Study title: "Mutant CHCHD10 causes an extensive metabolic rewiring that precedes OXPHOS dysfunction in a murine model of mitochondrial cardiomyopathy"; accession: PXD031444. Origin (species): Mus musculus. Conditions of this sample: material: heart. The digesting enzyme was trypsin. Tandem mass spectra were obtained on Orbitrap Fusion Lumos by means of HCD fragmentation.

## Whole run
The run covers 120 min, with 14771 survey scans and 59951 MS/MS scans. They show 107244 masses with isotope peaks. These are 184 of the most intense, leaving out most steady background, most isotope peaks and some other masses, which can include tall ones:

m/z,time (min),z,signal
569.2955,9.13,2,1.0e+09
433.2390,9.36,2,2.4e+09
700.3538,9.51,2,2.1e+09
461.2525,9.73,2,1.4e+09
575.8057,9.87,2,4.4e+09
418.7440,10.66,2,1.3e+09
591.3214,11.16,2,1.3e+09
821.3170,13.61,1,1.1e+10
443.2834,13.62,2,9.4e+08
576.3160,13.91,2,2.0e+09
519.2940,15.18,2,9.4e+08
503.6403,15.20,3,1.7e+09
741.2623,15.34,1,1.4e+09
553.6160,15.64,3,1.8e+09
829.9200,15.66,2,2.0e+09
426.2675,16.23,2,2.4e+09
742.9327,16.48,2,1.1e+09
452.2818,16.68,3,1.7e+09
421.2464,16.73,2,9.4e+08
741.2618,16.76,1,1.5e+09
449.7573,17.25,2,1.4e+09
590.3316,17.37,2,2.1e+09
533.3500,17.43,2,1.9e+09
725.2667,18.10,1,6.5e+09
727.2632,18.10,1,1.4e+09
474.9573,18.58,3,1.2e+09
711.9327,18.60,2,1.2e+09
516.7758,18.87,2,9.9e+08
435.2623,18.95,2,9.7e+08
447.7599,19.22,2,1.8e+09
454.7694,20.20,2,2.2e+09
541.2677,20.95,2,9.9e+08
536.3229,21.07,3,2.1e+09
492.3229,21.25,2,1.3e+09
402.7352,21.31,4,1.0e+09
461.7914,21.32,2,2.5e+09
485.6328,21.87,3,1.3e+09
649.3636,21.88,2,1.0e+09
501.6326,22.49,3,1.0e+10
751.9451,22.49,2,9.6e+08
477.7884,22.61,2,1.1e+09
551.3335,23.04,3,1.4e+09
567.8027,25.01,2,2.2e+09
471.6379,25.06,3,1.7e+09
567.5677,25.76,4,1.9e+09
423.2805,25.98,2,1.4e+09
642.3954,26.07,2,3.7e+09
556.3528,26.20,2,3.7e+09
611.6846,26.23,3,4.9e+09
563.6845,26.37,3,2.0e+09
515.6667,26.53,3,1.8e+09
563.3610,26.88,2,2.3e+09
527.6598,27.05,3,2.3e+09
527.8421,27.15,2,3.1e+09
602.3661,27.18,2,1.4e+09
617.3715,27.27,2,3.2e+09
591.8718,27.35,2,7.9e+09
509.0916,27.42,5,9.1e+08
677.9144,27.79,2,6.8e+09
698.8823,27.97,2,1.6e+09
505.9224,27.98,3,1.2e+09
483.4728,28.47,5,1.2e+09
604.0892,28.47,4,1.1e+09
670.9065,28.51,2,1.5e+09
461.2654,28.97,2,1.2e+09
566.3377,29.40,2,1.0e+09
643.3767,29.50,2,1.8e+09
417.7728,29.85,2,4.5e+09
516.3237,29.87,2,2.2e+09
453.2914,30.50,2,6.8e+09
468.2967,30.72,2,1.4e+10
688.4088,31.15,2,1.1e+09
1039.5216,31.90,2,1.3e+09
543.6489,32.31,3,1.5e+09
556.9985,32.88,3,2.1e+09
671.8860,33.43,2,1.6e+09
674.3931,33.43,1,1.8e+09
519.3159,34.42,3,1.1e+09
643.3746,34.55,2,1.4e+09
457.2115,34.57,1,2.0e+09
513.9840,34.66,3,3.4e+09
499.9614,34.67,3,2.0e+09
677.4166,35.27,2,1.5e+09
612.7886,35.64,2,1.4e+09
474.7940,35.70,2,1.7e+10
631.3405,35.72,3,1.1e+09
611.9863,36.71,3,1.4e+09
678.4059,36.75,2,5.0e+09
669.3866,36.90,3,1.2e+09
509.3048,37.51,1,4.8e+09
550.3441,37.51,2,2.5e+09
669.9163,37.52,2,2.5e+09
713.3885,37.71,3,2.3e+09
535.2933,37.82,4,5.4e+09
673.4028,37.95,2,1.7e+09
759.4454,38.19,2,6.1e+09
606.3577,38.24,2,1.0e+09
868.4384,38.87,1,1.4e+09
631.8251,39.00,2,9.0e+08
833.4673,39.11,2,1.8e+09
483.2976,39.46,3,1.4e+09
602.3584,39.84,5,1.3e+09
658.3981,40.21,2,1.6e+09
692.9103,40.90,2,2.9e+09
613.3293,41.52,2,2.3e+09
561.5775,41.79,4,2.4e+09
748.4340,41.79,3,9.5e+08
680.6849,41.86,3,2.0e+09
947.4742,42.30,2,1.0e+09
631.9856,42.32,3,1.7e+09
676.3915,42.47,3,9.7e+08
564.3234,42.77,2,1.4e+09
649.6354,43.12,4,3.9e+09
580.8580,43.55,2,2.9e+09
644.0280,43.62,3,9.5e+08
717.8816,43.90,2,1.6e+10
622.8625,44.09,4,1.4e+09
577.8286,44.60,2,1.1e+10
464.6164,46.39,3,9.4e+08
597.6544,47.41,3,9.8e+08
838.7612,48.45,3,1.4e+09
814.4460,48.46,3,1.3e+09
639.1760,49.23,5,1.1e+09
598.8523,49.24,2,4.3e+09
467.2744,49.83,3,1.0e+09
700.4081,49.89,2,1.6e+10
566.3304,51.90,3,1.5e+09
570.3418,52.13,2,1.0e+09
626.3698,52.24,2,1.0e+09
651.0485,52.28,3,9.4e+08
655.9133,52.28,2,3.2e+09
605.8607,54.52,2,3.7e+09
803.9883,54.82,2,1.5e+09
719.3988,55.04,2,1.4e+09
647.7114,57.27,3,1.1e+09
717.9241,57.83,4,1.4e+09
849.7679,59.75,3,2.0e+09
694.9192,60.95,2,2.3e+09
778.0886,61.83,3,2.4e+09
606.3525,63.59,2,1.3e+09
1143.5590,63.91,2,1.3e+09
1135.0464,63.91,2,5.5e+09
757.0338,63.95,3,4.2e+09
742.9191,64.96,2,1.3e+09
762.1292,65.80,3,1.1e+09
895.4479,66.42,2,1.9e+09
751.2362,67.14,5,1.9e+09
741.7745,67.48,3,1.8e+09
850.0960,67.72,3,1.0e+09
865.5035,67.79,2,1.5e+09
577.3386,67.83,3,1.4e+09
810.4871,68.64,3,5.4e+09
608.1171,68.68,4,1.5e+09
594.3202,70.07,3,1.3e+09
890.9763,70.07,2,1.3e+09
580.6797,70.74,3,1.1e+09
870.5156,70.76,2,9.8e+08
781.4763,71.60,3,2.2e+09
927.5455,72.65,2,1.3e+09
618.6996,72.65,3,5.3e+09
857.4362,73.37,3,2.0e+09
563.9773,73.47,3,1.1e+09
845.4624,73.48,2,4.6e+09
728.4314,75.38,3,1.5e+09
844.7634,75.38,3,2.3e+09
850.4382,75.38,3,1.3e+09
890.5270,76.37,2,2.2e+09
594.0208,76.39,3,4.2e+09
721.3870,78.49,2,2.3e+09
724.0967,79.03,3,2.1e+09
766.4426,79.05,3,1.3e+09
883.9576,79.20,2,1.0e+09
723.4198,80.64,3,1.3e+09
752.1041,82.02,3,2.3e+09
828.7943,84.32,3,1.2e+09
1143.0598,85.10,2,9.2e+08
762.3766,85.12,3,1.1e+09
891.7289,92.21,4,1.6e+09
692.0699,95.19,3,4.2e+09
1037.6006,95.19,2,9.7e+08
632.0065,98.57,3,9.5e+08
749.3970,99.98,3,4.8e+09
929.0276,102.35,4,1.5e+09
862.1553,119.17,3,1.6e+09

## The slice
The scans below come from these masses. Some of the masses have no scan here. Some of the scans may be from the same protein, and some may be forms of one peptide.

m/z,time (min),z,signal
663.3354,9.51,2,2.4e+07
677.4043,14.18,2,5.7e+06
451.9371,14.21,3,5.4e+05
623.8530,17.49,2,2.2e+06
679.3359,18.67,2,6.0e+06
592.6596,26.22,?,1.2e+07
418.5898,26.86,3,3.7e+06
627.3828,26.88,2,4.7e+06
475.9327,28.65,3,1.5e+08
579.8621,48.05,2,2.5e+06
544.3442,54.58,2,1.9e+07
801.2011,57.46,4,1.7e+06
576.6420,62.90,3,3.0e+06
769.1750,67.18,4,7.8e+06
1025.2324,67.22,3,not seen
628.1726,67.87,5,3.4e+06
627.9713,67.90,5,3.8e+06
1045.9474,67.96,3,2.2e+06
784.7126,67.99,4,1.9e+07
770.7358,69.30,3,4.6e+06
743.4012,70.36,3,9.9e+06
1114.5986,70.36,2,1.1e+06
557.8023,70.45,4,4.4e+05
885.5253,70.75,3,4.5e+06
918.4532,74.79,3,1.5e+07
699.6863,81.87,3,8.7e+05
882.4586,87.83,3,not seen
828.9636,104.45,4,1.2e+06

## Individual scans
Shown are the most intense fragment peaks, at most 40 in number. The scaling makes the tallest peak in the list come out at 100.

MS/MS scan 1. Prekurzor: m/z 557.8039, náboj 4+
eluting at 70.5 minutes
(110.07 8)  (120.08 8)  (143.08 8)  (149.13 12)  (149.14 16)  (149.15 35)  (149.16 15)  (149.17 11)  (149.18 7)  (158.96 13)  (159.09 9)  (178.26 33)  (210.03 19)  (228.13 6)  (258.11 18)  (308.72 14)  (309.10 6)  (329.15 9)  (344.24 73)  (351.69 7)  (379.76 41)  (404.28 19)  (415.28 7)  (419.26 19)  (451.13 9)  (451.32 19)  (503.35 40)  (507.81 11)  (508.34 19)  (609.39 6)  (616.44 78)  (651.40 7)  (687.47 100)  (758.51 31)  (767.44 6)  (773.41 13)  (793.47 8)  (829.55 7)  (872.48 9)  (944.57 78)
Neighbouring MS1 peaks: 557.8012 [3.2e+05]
Annotated peaks: 451.32 is y1 | 508.34 is y2 | 609.39 is y3 | 793.47 is y5 | 419.26 is b1 | 773.41 is b5 | 872.48 is b6 | 120.08 is F immonium | 159.09 is W immonium
Likeliest peptide: (tmtpro)-NPEGAVFTWEPSTGK(tmtpro) (90%)

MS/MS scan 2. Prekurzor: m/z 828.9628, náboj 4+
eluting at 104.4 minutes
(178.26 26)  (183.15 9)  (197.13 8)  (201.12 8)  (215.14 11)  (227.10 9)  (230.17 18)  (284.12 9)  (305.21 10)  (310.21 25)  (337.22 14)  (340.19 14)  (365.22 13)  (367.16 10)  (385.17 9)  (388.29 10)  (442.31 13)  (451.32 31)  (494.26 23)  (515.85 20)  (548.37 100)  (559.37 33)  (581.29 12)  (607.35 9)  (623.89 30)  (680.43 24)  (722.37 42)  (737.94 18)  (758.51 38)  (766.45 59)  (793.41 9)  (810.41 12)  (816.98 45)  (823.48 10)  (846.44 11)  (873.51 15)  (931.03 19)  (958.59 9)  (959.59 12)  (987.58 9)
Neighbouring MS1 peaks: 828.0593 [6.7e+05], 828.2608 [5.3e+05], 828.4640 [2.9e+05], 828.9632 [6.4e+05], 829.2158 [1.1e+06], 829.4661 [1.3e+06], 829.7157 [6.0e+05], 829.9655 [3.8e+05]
Annotated peaks: 451.32 is y1 | 442.31 is y2 2+ | 515.85 is y3 2+ | 559.37 is y4 2+ | 623.89 is y5 2+ | 680.43 is y6 2+ | 737.94 is y7 2+ | 766.45 is y8 2+ | 816.98 is y9 2+ | 873.51 is y10 2+ | 931.03 is y11 2+ | 987.58 is y12 2+ | 215.14 is b2 | 846.44 is b8 | 197.13 is b2-H2O | 310.21 is b3-H2O | 340.19 is internal-PLE | 365.22 is internal-PGPL | 494.26 is internal-PGPLE | 607.35 is internal-PGPLEL | 305.21 is tag ion
Likeliest peptide: LTLVC(cam)STAPGPLELDLTGDLESFK(tmtpro)K(tmtpro) (99%)

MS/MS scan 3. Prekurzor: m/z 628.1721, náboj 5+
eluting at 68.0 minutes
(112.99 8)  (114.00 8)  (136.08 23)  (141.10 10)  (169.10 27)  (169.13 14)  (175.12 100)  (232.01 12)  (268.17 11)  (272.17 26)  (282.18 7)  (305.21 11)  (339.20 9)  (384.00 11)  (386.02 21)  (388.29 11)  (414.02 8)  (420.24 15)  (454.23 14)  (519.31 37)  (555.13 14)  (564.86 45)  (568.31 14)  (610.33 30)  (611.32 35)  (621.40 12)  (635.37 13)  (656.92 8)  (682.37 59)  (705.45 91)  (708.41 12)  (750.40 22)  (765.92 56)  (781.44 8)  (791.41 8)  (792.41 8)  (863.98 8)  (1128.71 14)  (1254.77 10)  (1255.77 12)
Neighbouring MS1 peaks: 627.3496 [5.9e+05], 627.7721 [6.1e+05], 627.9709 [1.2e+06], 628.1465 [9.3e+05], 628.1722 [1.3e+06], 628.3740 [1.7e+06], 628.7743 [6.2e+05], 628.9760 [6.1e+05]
Annotated peaks: 175.12 is y1 | 272.17 is y2 | 1128.71 is y7 | 564.86 is y7 2+ | 621.40 is y8 2+ | 656.92 is y9 2+ | 705.45 is y10 2+ | 420.24 is b1 | 519.31 is b2 | 682.37 is b3 | 781.44 is b4 | 708.41 is b7 2+ | 765.92 is b8 2+ | 863.98 is b10 2+ | 141.10 is internal-PA-CO | 169.10 is internal-PA | 268.17 is internal-VPA | 282.18 is internal-PAL | 635.37 is internal-DSK(tmtpro) | 750.40 is internal-DSK(tmtpro)D | 136.08 is Y immonium | 305.21 is tag ion
Likeliest peptide: (tmtpro)-DVYVDSK(tmtpro)DPVPALPVK(tmtpro)VEPR selected as M+1 (99%)

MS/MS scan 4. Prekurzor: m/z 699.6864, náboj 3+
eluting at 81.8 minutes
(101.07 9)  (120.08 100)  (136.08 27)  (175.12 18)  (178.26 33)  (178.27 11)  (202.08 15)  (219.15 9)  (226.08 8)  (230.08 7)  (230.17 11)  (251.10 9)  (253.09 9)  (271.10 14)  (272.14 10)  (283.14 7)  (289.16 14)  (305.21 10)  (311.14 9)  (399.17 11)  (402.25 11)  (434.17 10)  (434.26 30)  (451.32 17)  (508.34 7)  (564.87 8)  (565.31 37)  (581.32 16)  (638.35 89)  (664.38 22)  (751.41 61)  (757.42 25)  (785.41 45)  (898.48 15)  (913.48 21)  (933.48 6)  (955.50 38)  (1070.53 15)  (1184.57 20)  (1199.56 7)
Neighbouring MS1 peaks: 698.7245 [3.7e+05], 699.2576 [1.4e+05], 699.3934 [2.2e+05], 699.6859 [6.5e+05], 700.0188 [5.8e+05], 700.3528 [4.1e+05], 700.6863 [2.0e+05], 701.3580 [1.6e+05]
Annotated peaks: 175.12 is y1 | 289.16 is y2 | 402.25 is y3 | 565.31 is y4 | 664.38 is y5 | 751.41 is y6 | 898.48 is y7 | 955.50 is y8 | 1070.53 is y9 | 1184.57 is y10 | 434.26 is b1 | 581.32 is b2 | 638.35 is b3 | 785.41 is b4 | 913.48 is b5 | 1199.56 is b8 | 272.14 is y2-NH3 | 757.42 is a4 | 202.08 is internal-NN(deam)-CO | 230.08 is internal-NN(deam) | 434.17 is internal-NN(deam)GF | 101.07 is Q immonium | 120.08 is F immonium | 136.08 is Y immonium | 305.21 is tag ion
Likeliest peptide: (tmtpro)-EFGFQNN(deam)GFSVYINR (99%)

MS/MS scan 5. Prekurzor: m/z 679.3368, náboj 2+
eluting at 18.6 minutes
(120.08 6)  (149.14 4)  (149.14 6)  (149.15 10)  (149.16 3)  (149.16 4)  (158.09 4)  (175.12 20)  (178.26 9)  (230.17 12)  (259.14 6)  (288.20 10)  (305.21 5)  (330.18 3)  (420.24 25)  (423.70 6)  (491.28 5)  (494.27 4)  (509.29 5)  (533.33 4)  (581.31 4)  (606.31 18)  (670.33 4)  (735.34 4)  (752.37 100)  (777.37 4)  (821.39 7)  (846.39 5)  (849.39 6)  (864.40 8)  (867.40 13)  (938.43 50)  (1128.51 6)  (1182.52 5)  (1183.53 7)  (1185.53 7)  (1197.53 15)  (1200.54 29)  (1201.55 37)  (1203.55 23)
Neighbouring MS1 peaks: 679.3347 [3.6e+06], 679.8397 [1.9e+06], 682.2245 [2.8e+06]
Annotated peaks: 175.12 is y1 | 494.27 is y4 | 581.31 is y5 | 752.37 is y7 | 867.40 is y8 | 938.43 is y9 | 420.24 is b1 | 491.28 is b2 | 606.31 is b3 | 777.37 is b5 | 864.40 is b6 | 158.09 is y1-NH3 | 259.14 is y2-NH3 | 330.18 is y3-NH3 | 735.34 is y7-NH3 | 849.39 is y8-H2O | 846.39 is b6-H2O | 670.33 is prec-H2O 2+ | 120.08 is F immonium | 305.21 is tag ion
Likeliest peptide: (tmtpro)-DAN(deam)GNSFATR (99%)

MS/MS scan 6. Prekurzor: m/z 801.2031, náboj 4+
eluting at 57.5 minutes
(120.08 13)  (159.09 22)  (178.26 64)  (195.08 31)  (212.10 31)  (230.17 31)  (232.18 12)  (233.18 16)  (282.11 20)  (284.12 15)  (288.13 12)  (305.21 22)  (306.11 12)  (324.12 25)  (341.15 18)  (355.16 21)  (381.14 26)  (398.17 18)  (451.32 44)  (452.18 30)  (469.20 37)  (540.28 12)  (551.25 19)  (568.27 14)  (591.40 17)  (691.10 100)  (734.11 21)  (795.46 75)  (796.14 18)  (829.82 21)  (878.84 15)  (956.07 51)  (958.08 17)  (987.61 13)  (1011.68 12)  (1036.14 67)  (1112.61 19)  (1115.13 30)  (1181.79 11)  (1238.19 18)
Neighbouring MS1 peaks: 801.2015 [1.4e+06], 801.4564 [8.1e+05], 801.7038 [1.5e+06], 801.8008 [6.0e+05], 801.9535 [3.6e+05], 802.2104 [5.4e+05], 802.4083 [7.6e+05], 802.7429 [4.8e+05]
Annotated peaks: 451.32 is y1 | 1011.68 is y3 | 1181.79 is y5 | 591.40 is y5 2+ | 987.61 is y10 2+ | 1036.14 is y11 2+ | 691.10 is y11 3+ | 734.11 is y12 3+ | 796.14 is y13 3+ | 829.82 is y14 3+ | 878.84 is y15 3+ | 212.10 is b2 | 341.15 is b3 | 398.17 is b4 | 469.20 is b5 | 568.27 is b6 | 195.08 is b2-NH3 | 324.12 is b3-NH3 | 381.14 is b4-NH3 | 452.18 is b5-NH3 | 551.25 is b6-NH3 | 540.28 is a6 | 284.12 is internal-PEG | 288.13 is internal-TW | 355.16 is internal-PEGA | 120.08 is F immonium | 159.09 is W immonium | 305.21 is tag ion
Likeliest peptide: NPEGAVFTWEPSTGK(tmtpro)DAVQK(tmtpro)K(tmtpro) (99%)

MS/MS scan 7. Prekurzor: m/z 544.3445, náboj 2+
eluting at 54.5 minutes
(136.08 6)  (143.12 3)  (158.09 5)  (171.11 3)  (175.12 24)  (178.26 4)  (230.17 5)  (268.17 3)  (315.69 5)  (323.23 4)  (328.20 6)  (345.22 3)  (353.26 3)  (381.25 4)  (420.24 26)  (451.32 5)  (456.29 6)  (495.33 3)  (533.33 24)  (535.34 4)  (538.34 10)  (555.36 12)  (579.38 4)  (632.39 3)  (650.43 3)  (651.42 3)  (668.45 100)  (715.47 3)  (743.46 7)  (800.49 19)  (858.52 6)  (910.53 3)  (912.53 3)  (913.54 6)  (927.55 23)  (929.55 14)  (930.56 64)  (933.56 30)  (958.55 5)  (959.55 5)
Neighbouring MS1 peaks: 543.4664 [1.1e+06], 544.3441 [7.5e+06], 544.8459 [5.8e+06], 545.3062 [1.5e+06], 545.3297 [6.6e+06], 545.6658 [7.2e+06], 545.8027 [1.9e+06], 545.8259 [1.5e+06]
Annotated peaks: 175.12 is y1 | 345.22 is y3 | 555.36 is y5 | 668.45 is y6 | 420.24 is b1 | 533.33 is b2 | 743.46 is b4 | 800.49 is b5 | 158.09 is y1-NH3 | 328.20 is y3-NH3 | 538.34 is y5-NH3 | 651.42 is y6-NH3 | 715.47 is a4 | 535.34 is prec-H2O 2+ | 143.12 is internal-LG-CO | 171.11 is internal-LG | 268.17 is internal-PLG | 381.25 is internal-IPLG
Likeliest peptide: (tmtpro)-DIPLGIR (98%)

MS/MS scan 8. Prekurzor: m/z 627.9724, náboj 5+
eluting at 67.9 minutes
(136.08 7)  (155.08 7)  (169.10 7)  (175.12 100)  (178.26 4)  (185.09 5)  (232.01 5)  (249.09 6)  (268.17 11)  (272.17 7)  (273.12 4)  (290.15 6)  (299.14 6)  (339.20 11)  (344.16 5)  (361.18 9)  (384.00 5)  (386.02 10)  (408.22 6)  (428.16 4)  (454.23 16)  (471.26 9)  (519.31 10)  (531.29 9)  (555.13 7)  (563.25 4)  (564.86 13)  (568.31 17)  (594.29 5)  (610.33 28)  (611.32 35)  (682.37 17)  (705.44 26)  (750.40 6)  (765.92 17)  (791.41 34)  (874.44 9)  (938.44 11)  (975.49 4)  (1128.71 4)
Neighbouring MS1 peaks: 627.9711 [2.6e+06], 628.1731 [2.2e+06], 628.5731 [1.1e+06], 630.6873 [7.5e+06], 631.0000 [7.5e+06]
Annotated peaks: 175.12 is y1 | 272.17 is y2 | 1128.71 is y7 | 564.86 is y7 2+ | 705.44 is y10 2+ | 519.31 is b2 | 682.37 is b3 | 765.92 is b8 2+ | 268.17 is internal-VPA | 750.40 is internal-DSK(tmtpro)D | 136.08 is Y immonium
Likeliest peptide: (tmtpro)-DVYVDSK(tmtpro)DPVPALPVK(tmtpro)VEPR (90%)

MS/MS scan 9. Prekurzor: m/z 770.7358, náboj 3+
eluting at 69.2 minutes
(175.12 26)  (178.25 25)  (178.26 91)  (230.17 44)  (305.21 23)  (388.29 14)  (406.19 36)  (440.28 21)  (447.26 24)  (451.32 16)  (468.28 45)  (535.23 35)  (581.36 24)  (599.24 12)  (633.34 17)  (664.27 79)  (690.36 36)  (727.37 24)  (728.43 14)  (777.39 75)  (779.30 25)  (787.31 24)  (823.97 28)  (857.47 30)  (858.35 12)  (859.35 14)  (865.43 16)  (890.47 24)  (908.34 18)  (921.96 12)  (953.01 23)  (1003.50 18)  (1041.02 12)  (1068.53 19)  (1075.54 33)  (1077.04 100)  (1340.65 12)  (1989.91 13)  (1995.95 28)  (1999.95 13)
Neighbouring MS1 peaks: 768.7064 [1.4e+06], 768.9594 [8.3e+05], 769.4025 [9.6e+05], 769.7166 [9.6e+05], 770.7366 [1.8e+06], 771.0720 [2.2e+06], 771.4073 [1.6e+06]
Annotated peaks: 175.12 is y1 | 406.19 is y3 | 535.23 is y4 | 664.27 is y5 | 779.30 is y6 | 908.34 is y7 | 1340.65 is y8 | 727.37 is y9 2+ | 865.43 is y11 2+ | 921.96 is y12 2+ | 468.28 is b1 | 581.36 is b2 | 728.43 is b3 | 857.47 is b4 | 823.97 is b8 2+ | 953.01 is b10 2+ | 440.28 is a1 | 305.21 is tag ion
Likeliest peptide: (tmtpro)-YLFELK(tmtpro)EDEEAC(cam)R (99%)

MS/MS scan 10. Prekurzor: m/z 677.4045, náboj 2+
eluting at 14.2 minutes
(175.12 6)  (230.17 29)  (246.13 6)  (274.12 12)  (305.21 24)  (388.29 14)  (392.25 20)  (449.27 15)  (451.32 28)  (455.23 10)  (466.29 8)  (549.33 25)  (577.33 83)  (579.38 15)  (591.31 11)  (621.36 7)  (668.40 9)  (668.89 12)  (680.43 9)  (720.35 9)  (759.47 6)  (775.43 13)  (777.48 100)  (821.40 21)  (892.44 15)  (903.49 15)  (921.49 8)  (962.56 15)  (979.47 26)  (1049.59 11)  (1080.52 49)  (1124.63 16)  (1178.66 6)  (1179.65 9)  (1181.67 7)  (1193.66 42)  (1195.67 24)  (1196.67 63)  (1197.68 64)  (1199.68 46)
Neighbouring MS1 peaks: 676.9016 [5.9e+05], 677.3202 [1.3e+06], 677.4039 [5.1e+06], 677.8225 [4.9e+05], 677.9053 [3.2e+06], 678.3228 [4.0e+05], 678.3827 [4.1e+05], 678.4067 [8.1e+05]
Annotated peaks: 451.32 is y1 | 579.38 is y2 | 680.43 is y3 | 777.48 is y4 | 962.56 is y6 | 392.25 is b1 | 449.27 is b2 | 577.33 is b3 | 775.43 is b5 | 903.49 is b6 | 759.47 is y4-H2O | 549.33 is a3 | 668.40 is prec-H2O 2+ | 668.89 is prec-NH3 2+ | 305.21 is tag ion
Likeliest peptide: (tmtpro)-SGQPTQK(tmtpro) (99%)

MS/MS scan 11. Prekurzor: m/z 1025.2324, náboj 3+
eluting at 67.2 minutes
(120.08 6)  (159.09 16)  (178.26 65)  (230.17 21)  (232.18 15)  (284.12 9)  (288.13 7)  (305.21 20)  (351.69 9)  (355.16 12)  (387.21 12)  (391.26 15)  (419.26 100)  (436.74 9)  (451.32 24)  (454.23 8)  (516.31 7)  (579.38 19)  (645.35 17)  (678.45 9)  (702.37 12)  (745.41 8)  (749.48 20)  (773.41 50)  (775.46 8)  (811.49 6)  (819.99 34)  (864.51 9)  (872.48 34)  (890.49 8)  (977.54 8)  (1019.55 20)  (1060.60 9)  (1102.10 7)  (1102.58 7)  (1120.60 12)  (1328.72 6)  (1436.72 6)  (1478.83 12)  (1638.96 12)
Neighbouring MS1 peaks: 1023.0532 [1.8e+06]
Against scan 1, this peptide measures about 845.49 Da heavier. The peaks in common include scan 1's b1, b5, b6 and y1. Moved by the same mass: scan 1's y5 to 1638.96 (y10 here).
Annotated peaks: 451.32 is y1 | 579.38 is y2 | 678.45 is y3 | 749.48 is y4 | 864.51 is y5 | 1638.96 is y10 | 819.99 is y10 2+ | 977.54 is y12 2+ | 419.26 is b1 | 516.31 is b2 | 645.35 is b3 | 702.37 is b4 | 773.41 is b5 | 872.48 is b6 | 1019.55 is b7 | 1120.60 is b8 | 1102.58 is b8-H2O | 391.26 is a1 | 745.41 is a5 | 284.12 is internal-PEG | 288.13 is internal-TW | 355.16 is internal-PEGA | 454.23 is internal-PEGAV | 775.46 is internal-PSTGK(tmtpro) | 890.49 is internal-PSTGK(tmtpro)D | 120.08 is F immonium | 159.09 is W immonium | 305.21 is tag ion
Likeliest peptide: (tmtpro)-NPEGAVFTWEPSTGK(tmtpro)DAVQK(tmtpro) (99%)

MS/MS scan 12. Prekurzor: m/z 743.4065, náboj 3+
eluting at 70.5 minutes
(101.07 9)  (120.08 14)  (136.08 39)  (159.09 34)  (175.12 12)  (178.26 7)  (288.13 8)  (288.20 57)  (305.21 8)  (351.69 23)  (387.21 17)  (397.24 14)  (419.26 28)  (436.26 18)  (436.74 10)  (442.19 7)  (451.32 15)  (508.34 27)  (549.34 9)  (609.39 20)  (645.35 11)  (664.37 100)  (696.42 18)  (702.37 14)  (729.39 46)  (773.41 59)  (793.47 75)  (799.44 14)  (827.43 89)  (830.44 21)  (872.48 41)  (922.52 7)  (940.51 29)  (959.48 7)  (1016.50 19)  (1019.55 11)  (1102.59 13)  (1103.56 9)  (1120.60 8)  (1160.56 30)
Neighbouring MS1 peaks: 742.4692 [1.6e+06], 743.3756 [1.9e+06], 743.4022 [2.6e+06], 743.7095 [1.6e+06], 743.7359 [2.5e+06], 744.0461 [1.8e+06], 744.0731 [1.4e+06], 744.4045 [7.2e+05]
The same neutral mass as scan 1, at another charge and at about the same time. The peaks in common include that scan's b1, b5, b6, y1, y2, y3 and y5.
Annotated peaks: 451.32 is y1 | 508.34 is y2 | 609.39 is y3 | 696.42 is y4 | 793.47 is y5 | 397.24 is y5 2+ | 922.52 is y6 | 419.26 is b1 | 645.35 is b3 | 702.37 is b4 | 773.41 is b5 | 872.48 is b6 | 1019.55 is b7 | 1120.60 is b8 | 1102.59 is b8-H2O | 288.13 is internal-TW | 120.08 is F immonium | 159.09 is W immonium | 305.21 is tag ion
Likeliest peptide: (tmtpro)-NPEGAVFTWEPSTGK(tmtpro) (90%)
Further peaks fit a co-eluting peptide: (tmtpro)-MLDYLQGSGETPQTDIR/3 at m/z 743.37, with 175.12 is y1 | 288.20 is y2 | 549.34 is b2 | 664.37 is b3 | 729.39 is y6 | 827.43 is b4 | 830.44 is y7 | 940.51 is b5 | 959.48 is y8 | 1016.50 is y9 | 1160.56 is y11

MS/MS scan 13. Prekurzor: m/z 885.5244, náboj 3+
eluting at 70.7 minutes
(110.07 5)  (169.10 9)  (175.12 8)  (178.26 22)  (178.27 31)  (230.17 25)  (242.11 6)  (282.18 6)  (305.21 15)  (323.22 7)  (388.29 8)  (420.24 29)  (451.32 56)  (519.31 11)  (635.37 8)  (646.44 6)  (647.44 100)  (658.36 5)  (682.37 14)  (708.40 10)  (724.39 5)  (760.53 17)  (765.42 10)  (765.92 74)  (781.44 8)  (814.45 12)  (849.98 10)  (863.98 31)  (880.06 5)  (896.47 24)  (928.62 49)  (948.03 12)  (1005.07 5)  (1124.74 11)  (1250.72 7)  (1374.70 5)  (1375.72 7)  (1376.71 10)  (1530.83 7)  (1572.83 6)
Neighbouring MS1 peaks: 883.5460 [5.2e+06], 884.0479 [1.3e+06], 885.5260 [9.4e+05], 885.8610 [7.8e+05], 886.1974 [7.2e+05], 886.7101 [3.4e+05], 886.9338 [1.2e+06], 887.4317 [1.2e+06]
Compared with scan 8, this peptide measures about 481.27 Da lighter. Recurring here: that scan's b2, b3 and b8 2+. Shifted by that mass: scan 8's y7 to 647.44 (y3 here).
Annotated peaks: 451.32 is y1 | 647.44 is y3 | 760.53 is y4 | 928.62 is y6 | 1124.74 is y8 | 880.06 is y11 2+ | 420.24 is b1 | 519.31 is b2 | 682.37 is b3 | 781.44 is b4 | 896.47 is b5 | 708.40 is b7 2+ | 1530.83 is b8 | 765.92 is b8 2+ | 814.45 is b9 2+ | 863.98 is b10 2+ | 948.03 is b12 2+ | 169.10 is internal-PA | 282.18 is internal-PAL | 635.37 is internal-DSK(tmtpro) | 305.21 is tag ion
Likeliest peptide: (tmtpro)-DVYVDSK(tmtpro)DPVPALPVK(tmtpro) (99%)

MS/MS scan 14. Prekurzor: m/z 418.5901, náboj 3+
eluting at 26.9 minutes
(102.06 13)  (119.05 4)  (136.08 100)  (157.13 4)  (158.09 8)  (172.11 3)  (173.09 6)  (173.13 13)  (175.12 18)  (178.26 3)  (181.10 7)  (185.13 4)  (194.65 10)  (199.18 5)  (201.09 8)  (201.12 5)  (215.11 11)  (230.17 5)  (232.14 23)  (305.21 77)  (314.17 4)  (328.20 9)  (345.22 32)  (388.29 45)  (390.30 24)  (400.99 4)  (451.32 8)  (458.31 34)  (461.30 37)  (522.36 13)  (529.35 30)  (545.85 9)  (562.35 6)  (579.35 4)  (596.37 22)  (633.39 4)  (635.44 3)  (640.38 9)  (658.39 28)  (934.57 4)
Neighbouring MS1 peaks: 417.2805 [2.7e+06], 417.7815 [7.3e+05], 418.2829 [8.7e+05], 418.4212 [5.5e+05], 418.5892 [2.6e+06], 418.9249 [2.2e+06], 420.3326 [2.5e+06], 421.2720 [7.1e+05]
Annotated peaks: 175.12 is y1 | 232.14 is y2 | 345.22 is y3 | 458.31 is y4 | 529.35 is y5 | 658.39 is y6 | 545.85 is y7 2+ | 596.37 is b2 | 158.09 is y1-NH3 | 215.11 is y2-NH3 | 328.20 is y3-NH3 | 640.38 is y6-H2O | 579.35 is b2-NH3 | 157.13 is internal-AL-CO | 173.09 is internal-EA-CO | 185.13 is internal-AL | 201.09 is internal-EA | 314.17 is internal-EAL | 562.35 is internal-K(tmtpro)E | 633.39 is internal-K(tmtpro)EA | 102.06 is E immonium | 136.08 is Y immonium | 305.21 is tag ion
Likeliest peptide: YK(tmtpro)EALLGR (99%)

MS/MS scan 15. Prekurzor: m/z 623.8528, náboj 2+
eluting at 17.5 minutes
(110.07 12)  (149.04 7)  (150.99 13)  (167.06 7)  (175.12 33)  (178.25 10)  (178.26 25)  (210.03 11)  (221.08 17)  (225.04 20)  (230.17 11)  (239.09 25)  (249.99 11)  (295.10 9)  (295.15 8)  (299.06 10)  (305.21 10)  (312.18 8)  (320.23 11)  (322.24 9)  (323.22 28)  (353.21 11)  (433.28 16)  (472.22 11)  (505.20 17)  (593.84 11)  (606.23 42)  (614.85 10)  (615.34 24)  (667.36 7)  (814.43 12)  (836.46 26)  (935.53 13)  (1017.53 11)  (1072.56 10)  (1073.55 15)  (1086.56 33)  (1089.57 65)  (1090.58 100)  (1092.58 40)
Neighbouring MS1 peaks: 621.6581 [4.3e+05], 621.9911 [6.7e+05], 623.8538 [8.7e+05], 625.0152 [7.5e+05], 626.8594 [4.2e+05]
Annotated peaks: 175.12 is y1 | 312.18 is y2 | 667.36 is y6 | 814.43 is y7 | 433.28 is b1 | 836.46 is b5 | 935.53 is b6 | 295.15 is y2-NH3 | 614.85 is prec-H2O 2+ | 615.34 is prec-NH3 2+ | 110.07 is H immonium | 305.21 is tag ion
Likeliest peptide: (tmtpro)-QFGAQVHR (99%)

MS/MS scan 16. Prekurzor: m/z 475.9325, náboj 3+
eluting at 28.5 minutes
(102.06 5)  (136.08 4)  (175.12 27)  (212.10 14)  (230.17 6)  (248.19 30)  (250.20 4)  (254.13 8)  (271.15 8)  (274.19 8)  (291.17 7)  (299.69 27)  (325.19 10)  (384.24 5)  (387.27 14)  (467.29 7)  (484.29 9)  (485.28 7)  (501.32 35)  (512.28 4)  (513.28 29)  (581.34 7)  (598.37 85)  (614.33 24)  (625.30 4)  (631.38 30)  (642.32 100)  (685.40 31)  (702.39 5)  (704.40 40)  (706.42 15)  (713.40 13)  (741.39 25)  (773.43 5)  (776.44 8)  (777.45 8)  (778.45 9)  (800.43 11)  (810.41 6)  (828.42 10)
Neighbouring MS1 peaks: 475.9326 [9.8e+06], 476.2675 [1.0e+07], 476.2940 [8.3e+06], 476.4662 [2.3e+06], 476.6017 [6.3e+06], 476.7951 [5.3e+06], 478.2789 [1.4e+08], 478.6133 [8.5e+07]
Annotated peaks: no assignments
Likeliest peptide: unassigned

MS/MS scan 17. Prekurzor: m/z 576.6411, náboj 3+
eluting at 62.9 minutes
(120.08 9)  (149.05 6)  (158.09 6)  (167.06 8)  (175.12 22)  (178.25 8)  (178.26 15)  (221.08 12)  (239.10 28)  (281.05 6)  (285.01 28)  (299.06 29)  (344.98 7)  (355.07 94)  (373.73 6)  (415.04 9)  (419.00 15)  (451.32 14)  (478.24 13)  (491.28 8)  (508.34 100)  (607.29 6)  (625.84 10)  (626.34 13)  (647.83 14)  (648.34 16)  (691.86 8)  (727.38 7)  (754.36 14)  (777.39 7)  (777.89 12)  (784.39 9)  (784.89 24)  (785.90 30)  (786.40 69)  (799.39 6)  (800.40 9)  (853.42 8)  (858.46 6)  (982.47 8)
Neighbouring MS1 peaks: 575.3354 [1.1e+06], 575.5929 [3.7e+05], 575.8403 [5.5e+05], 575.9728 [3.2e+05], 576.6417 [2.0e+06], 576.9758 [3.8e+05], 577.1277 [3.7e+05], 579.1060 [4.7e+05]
Annotated peaks: 175.12 is y1 | 478.24 is y4 | 607.29 is y5 | 754.36 is y6 | 853.42 is y7 | 982.47 is y8 | 647.83 is y11 2+ | 491.28 is b2 | 373.73 is b4 2+ | 625.84 is b8 2+ | 158.09 is y1-NH3 | 858.46 is b5-NH3 | 120.08 is F immonium | 626.34 is b8 2+ isotope | 648.34 is y11 2+ isotope
Likeliest peptide: (tmtpro)-EGVREVFEMATR (99%)

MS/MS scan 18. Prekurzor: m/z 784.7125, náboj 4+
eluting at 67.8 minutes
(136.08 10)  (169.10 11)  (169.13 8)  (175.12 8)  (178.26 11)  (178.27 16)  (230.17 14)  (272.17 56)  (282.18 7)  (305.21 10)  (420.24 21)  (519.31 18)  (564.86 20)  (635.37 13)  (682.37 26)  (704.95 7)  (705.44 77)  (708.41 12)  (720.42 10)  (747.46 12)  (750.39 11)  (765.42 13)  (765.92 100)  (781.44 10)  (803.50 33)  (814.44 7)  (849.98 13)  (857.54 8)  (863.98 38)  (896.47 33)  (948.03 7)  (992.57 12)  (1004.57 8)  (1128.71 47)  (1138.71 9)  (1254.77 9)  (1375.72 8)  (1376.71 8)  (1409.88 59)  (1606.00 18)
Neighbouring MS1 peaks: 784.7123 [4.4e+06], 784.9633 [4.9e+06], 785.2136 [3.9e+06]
The same neutral mass as scan 8, in a different charge state and at about the same time. Recurring here: that scan's b2, b3, b8 2+, y1, y2, y7, y7 2+ and y10 2+.
Annotated peaks: 175.12 is y1 | 272.17 is y2 | 1128.71 is y7 | 564.86 is y7 2+ | 1409.88 is y10 | 705.44 is y10 2+ | 1606.00 is y12 | 803.50 is y12 2+ | 747.46 is y15 3+ | 420.24 is b1 | 519.31 is b2 | 682.37 is b3 | 781.44 is b4 | 896.47 is b5 | 708.41 is b7 2+ | 765.92 is b8 2+ | 814.44 is b9 2+ | 863.98 is b10 2+ | 948.03 is b12 2+ | 1004.57 is b13 2+ | 169.10 is internal-PA | 282.18 is internal-PAL | 635.37 is internal-DSK(tmtpro) | 750.39 is internal-DSK(tmtpro)D | 857.54 is internal-PVK(tmtpro)VE | 136.08 is Y immonium | 305.21 is tag ion
Likeliest peptide: (tmtpro)-DVYVDSK(tmtpro)DPVPALPVK(tmtpro)VEPR (99%)

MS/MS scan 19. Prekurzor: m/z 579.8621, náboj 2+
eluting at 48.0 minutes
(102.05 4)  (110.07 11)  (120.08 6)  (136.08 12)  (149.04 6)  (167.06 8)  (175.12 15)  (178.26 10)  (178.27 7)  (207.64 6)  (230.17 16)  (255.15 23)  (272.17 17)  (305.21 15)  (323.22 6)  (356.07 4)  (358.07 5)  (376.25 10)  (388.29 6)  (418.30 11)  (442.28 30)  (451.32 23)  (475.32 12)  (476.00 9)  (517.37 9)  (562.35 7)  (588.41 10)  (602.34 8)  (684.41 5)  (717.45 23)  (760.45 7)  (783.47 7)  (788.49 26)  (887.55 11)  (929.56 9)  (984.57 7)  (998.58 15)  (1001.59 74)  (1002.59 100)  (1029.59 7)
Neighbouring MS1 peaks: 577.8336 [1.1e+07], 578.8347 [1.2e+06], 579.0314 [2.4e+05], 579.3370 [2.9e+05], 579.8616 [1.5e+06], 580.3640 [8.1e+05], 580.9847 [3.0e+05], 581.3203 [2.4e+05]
Annotated peaks: 175.12 is y1 | 272.17 is y2 | 442.28 is y4 | 684.41 is y6 | 783.47 is y7 | 376.25 is b1 | 475.32 is b2 | 588.41 is b3 | 717.45 is b4 | 788.49 is b5 | 887.55 is b6 | 255.15 is y2-NH3 | 102.05 is E immonium | 305.21 is tag ion
Likeliest peptide: (tmtpro)-AVLEAVPR (99%)

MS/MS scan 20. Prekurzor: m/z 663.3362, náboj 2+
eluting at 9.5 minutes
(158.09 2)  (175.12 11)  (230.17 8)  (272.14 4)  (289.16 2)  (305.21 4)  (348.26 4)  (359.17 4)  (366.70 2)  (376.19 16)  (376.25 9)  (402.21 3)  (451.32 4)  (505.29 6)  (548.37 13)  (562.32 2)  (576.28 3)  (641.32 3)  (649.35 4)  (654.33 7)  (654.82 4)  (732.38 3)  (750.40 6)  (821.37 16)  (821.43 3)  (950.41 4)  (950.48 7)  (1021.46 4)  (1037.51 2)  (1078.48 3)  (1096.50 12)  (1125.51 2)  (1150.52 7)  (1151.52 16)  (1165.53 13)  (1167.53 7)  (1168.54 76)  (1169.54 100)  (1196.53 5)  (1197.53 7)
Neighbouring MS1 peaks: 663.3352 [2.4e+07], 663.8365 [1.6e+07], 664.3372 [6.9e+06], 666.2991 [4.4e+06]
Annotated peaks: 175.12 is y1 | 289.16 is y2 | 376.19 is y3 | 576.28 is y5 | 376.25 is b1 | 505.29 is b2 | 562.32 is b3 | 649.35 is b4 | 750.40 is b5 | 821.43 is b6 | 950.48 is b7 | 1037.51 is b8 | 158.09 is y1-NH3 | 272.14 is y2-NH3 | 359.17 is y3-NH3 | 732.38 is b5-H2O | 348.26 is a1 | 654.33 is prec-H2O 2+ | 654.82 is prec-NH3 2+ | 305.21 is tag ion
Likeliest peptide: (tmtpro)-AEGSTAESNR (99%)

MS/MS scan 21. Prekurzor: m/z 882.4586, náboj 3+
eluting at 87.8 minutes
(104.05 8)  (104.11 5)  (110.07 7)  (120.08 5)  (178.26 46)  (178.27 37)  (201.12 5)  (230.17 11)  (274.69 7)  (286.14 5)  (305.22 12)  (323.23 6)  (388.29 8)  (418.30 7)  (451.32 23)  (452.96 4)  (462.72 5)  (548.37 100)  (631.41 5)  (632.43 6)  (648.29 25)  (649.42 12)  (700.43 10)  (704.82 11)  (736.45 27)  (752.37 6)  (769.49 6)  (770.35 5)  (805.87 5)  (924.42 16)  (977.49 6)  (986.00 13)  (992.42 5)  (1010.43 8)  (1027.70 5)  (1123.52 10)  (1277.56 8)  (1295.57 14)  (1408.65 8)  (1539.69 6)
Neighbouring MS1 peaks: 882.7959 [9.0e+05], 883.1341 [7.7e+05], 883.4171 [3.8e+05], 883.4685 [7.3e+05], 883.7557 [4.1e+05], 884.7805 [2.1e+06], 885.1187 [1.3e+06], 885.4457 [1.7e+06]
Annotated peaks: 451.32 is y1 | 548.37 is y2 | 274.69 is y2 2+ | 649.42 is y3 | 736.45 is y4 | 1010.43 is b10 | 1123.52 is b11 | 1295.57 is b13 | 648.29 is b13 2+ | 1408.65 is b14 | 704.82 is b14 2+ | 1539.69 is b15 | 770.35 is b15 2+ | 805.87 is b16 2+ | 631.41 is y3-H2O | 992.42 is b10-H2O | 1277.56 is b13-H2O | 201.12 is internal-LS | 286.14 is internal-IGD | 104.05 is M immonium | 110.07 is H immonium | 120.08 is F immonium | 305.22 is tag ion
Likeliest peptide: EGANPGFHEAIGDIMALSVSTPK(tmtpro) (90%)

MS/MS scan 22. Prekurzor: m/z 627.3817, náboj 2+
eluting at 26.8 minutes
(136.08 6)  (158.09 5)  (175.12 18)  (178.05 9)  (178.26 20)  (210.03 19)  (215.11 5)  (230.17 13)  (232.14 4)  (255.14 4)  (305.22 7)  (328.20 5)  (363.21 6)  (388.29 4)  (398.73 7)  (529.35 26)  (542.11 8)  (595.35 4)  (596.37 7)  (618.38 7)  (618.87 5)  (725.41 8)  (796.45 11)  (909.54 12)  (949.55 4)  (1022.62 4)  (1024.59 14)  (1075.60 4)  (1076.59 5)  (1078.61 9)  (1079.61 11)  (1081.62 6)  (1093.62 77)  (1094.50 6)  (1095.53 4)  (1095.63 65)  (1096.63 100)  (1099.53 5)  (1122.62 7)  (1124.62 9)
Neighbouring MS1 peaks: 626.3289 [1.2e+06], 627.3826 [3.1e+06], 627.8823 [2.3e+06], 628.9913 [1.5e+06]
Same neutral mass as scan 14, at another charge and at about the same time. The peaks in common include that scan's b2, y1, y2 and y5.
Annotated peaks: 175.12 is y1 | 232.14 is y2 | 529.35 is y5 | 596.37 is b2 | 725.41 is b3 | 796.45 is b4 | 398.73 is b4 2+ | 909.54 is b5 | 1022.62 is b6 | 158.09 is y1-NH3 | 215.11 is y2-NH3 | 328.20 is y3-NH3 | 618.87 is prec-NH3 2+ | 136.08 is Y immonium | 305.22 is tag ion
Likeliest peptide: YK(tmtpro)EALLGR (99%)

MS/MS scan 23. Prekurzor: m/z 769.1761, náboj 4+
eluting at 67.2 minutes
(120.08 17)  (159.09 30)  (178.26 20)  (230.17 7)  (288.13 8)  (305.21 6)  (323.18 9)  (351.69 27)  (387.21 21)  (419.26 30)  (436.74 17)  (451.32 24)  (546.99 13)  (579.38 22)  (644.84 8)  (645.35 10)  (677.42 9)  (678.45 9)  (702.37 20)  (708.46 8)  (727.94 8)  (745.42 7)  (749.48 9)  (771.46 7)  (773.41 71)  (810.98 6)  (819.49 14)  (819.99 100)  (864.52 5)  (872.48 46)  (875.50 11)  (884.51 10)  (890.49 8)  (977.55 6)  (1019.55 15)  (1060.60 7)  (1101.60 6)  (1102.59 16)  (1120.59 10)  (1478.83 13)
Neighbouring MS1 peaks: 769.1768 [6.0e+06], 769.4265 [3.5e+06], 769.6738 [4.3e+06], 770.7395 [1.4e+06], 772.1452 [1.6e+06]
The same neutral mass as scan 11, at another charge and at about the same time. Recurring here: scan 11's b8, y1, y2, y3, y4, y5, y10 2+ and y12 2+.
Annotated peaks: 451.32 is y1 | 579.38 is y2 | 678.45 is y3 | 749.48 is y4 | 864.52 is y5 | 677.42 is y7 2+ | 727.94 is y8 2+ | 771.46 is y9 2+ | 819.99 is y10 2+ | 546.99 is y10 3+ | 884.51 is y11 2+ | 977.55 is y12 2+ | 1101.60 is y14 2+ | 419.26 is b1 | 645.35 is b3 | 702.37 is b4 | 773.41 is b5 | 872.48 is b6 | 1019.55 is b7 | 1120.59 is b8 | 810.98 is y10-H2O 2+ | 875.50 is y11-H2O 2+ | 1102.59 is b8-H2O | 745.42 is a5 | 288.13 is internal-TW | 890.49 is internal-PSTGK(tmtpro)D | 120.08 is F immonium | 159.09 is W immonium | 305.21 is tag ion
Likeliest peptide: (tmtpro)-NPEGAVFTWEPSTGK(tmtpro)DAVQK(tmtpro) (99%)

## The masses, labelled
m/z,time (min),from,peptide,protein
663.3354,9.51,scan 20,(tmtpro)-AEGSTAESNR,Ace
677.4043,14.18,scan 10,(tmtpro)-SGQPTQK(tmtpro),Nudt13
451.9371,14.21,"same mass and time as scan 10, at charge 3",(tmtpro)-SGQPTQK(tmtpro),Nudt13
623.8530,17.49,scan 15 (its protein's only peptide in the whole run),(tmtpro)-QFGAQVHR,Cmas (rests on one peptide)
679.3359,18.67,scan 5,(tmtpro)-DAN(deam)GNSFATR,Rps4x
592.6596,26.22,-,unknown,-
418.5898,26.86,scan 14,YK(tmtpro)EALLGR,Arhgdia
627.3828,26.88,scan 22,YK(tmtpro)EALLGR,Arhgdia
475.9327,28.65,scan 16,unknown,-
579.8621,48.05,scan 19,(tmtpro)-AVLEAVPR,Naglu
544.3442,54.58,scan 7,(tmtpro)-DIPLGIR,Nploc4
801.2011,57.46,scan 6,NPEGAVFTWEPSTGK(tmtpro)DAVQK(tmtpro)K(tmtpro),Ig alpha chain C region (P01878)
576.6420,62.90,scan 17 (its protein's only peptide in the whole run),(tmtpro)-EGVREVFEMATR,Rhoc (rests on one peptide)
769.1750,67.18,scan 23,(tmtpro)-NPEGAVFTWEPSTGK(tmtpro)DAVQK(tmtpro),Ig alpha chain C region (P01878)
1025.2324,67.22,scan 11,(tmtpro)-NPEGAVFTWEPSTGK(tmtpro)DAVQK(tmtpro),Ig alpha chain C region (P01878)
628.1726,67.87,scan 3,(tmtpro)-DVYVDSK(tmtpro)DPVPALPVK(tmtpro)VEPR selected as M+1,Ndufaf4
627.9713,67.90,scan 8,(tmtpro)-DVYVDSK(tmtpro)DPVPALPVK(tmtpro)VEPR,Ndufaf4
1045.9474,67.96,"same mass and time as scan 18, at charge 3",(tmtpro)-DVYVDSK(tmtpro)DPVPALPVK(tmtpro)VEPR,Ndufaf4
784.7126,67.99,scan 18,(tmtpro)-DVYVDSK(tmtpro)DPVPALPVK(tmtpro)VEPR,Ndufaf4
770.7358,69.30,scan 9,(tmtpro)-YLFELK(tmtpro)EDEEAC(cam)R,Nudt13
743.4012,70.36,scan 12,(tmtpro)-NPEGAVFTWEPSTGK(tmtpro),Ig alpha chain C region (P01878)
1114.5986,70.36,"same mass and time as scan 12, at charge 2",(tmtpro)-NPEGAVFTWEPSTGK(tmtpro),Ig alpha chain C region (P01878)
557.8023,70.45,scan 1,(tmtpro)-NPEGAVFTWEPSTGK(tmtpro),Ig alpha chain C region (P01878)
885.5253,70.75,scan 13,(tmtpro)-DVYVDSK(tmtpro)DPVPALPVK(tmtpro),Ndufaf4
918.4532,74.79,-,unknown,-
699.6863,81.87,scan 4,(tmtpro)-EFGFQNN(deam)GFSVYINR,Nploc4
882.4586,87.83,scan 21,EGANPGFHEAIGDIMALSVSTPK(tmtpro),Ace
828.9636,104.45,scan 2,LTLVC(cam)STAPGPLELDLTGDLESFK(tmtpro)K(tmtpro),Arhgdia

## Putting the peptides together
- Scans 1, 6, 11, 12 and 23: 3 peptides of Ig alpha chain C region (P01878). These scans cover residues 145-165 of its 344 residues.
- Scans 2, 14 and 22: 2 peptides of Rho GDP-dissociation inhibitor 1 (Arhgdia, Q99PT1). These scans cover residues 51-58 and 75-99 of its 204 residues.
- Scans 3, 8, 13 and 18: 2 peptides of NADH dehydrogenase [ubiquinone] 1 alpha subcomplex assembly factor 4 (Ndufaf4, Q9D1H6). These scans cover residues 67-86 of its 173 residues.
- Scans 4 and 7: 2 peptides of Nuclear protein localization protein 4 homolog (Nploc4, P60670). These scans cover residues 36-50 and 261-267 of its 608 residues.
- Scans 9 and 10: 2 peptides of NAD(P)H pyrophosphatase NUDT13, mitochondrial (Nudt13, Q8JZU0). These scans cover residues 29-41 and 172-178 of its 352 residues.
- Scans 20 and 21: 2 peptides of Angiotensin-converting enzyme (Ace, P09470). These scans cover residues 1013-1035 and 1238-1247 of its 1312 residues.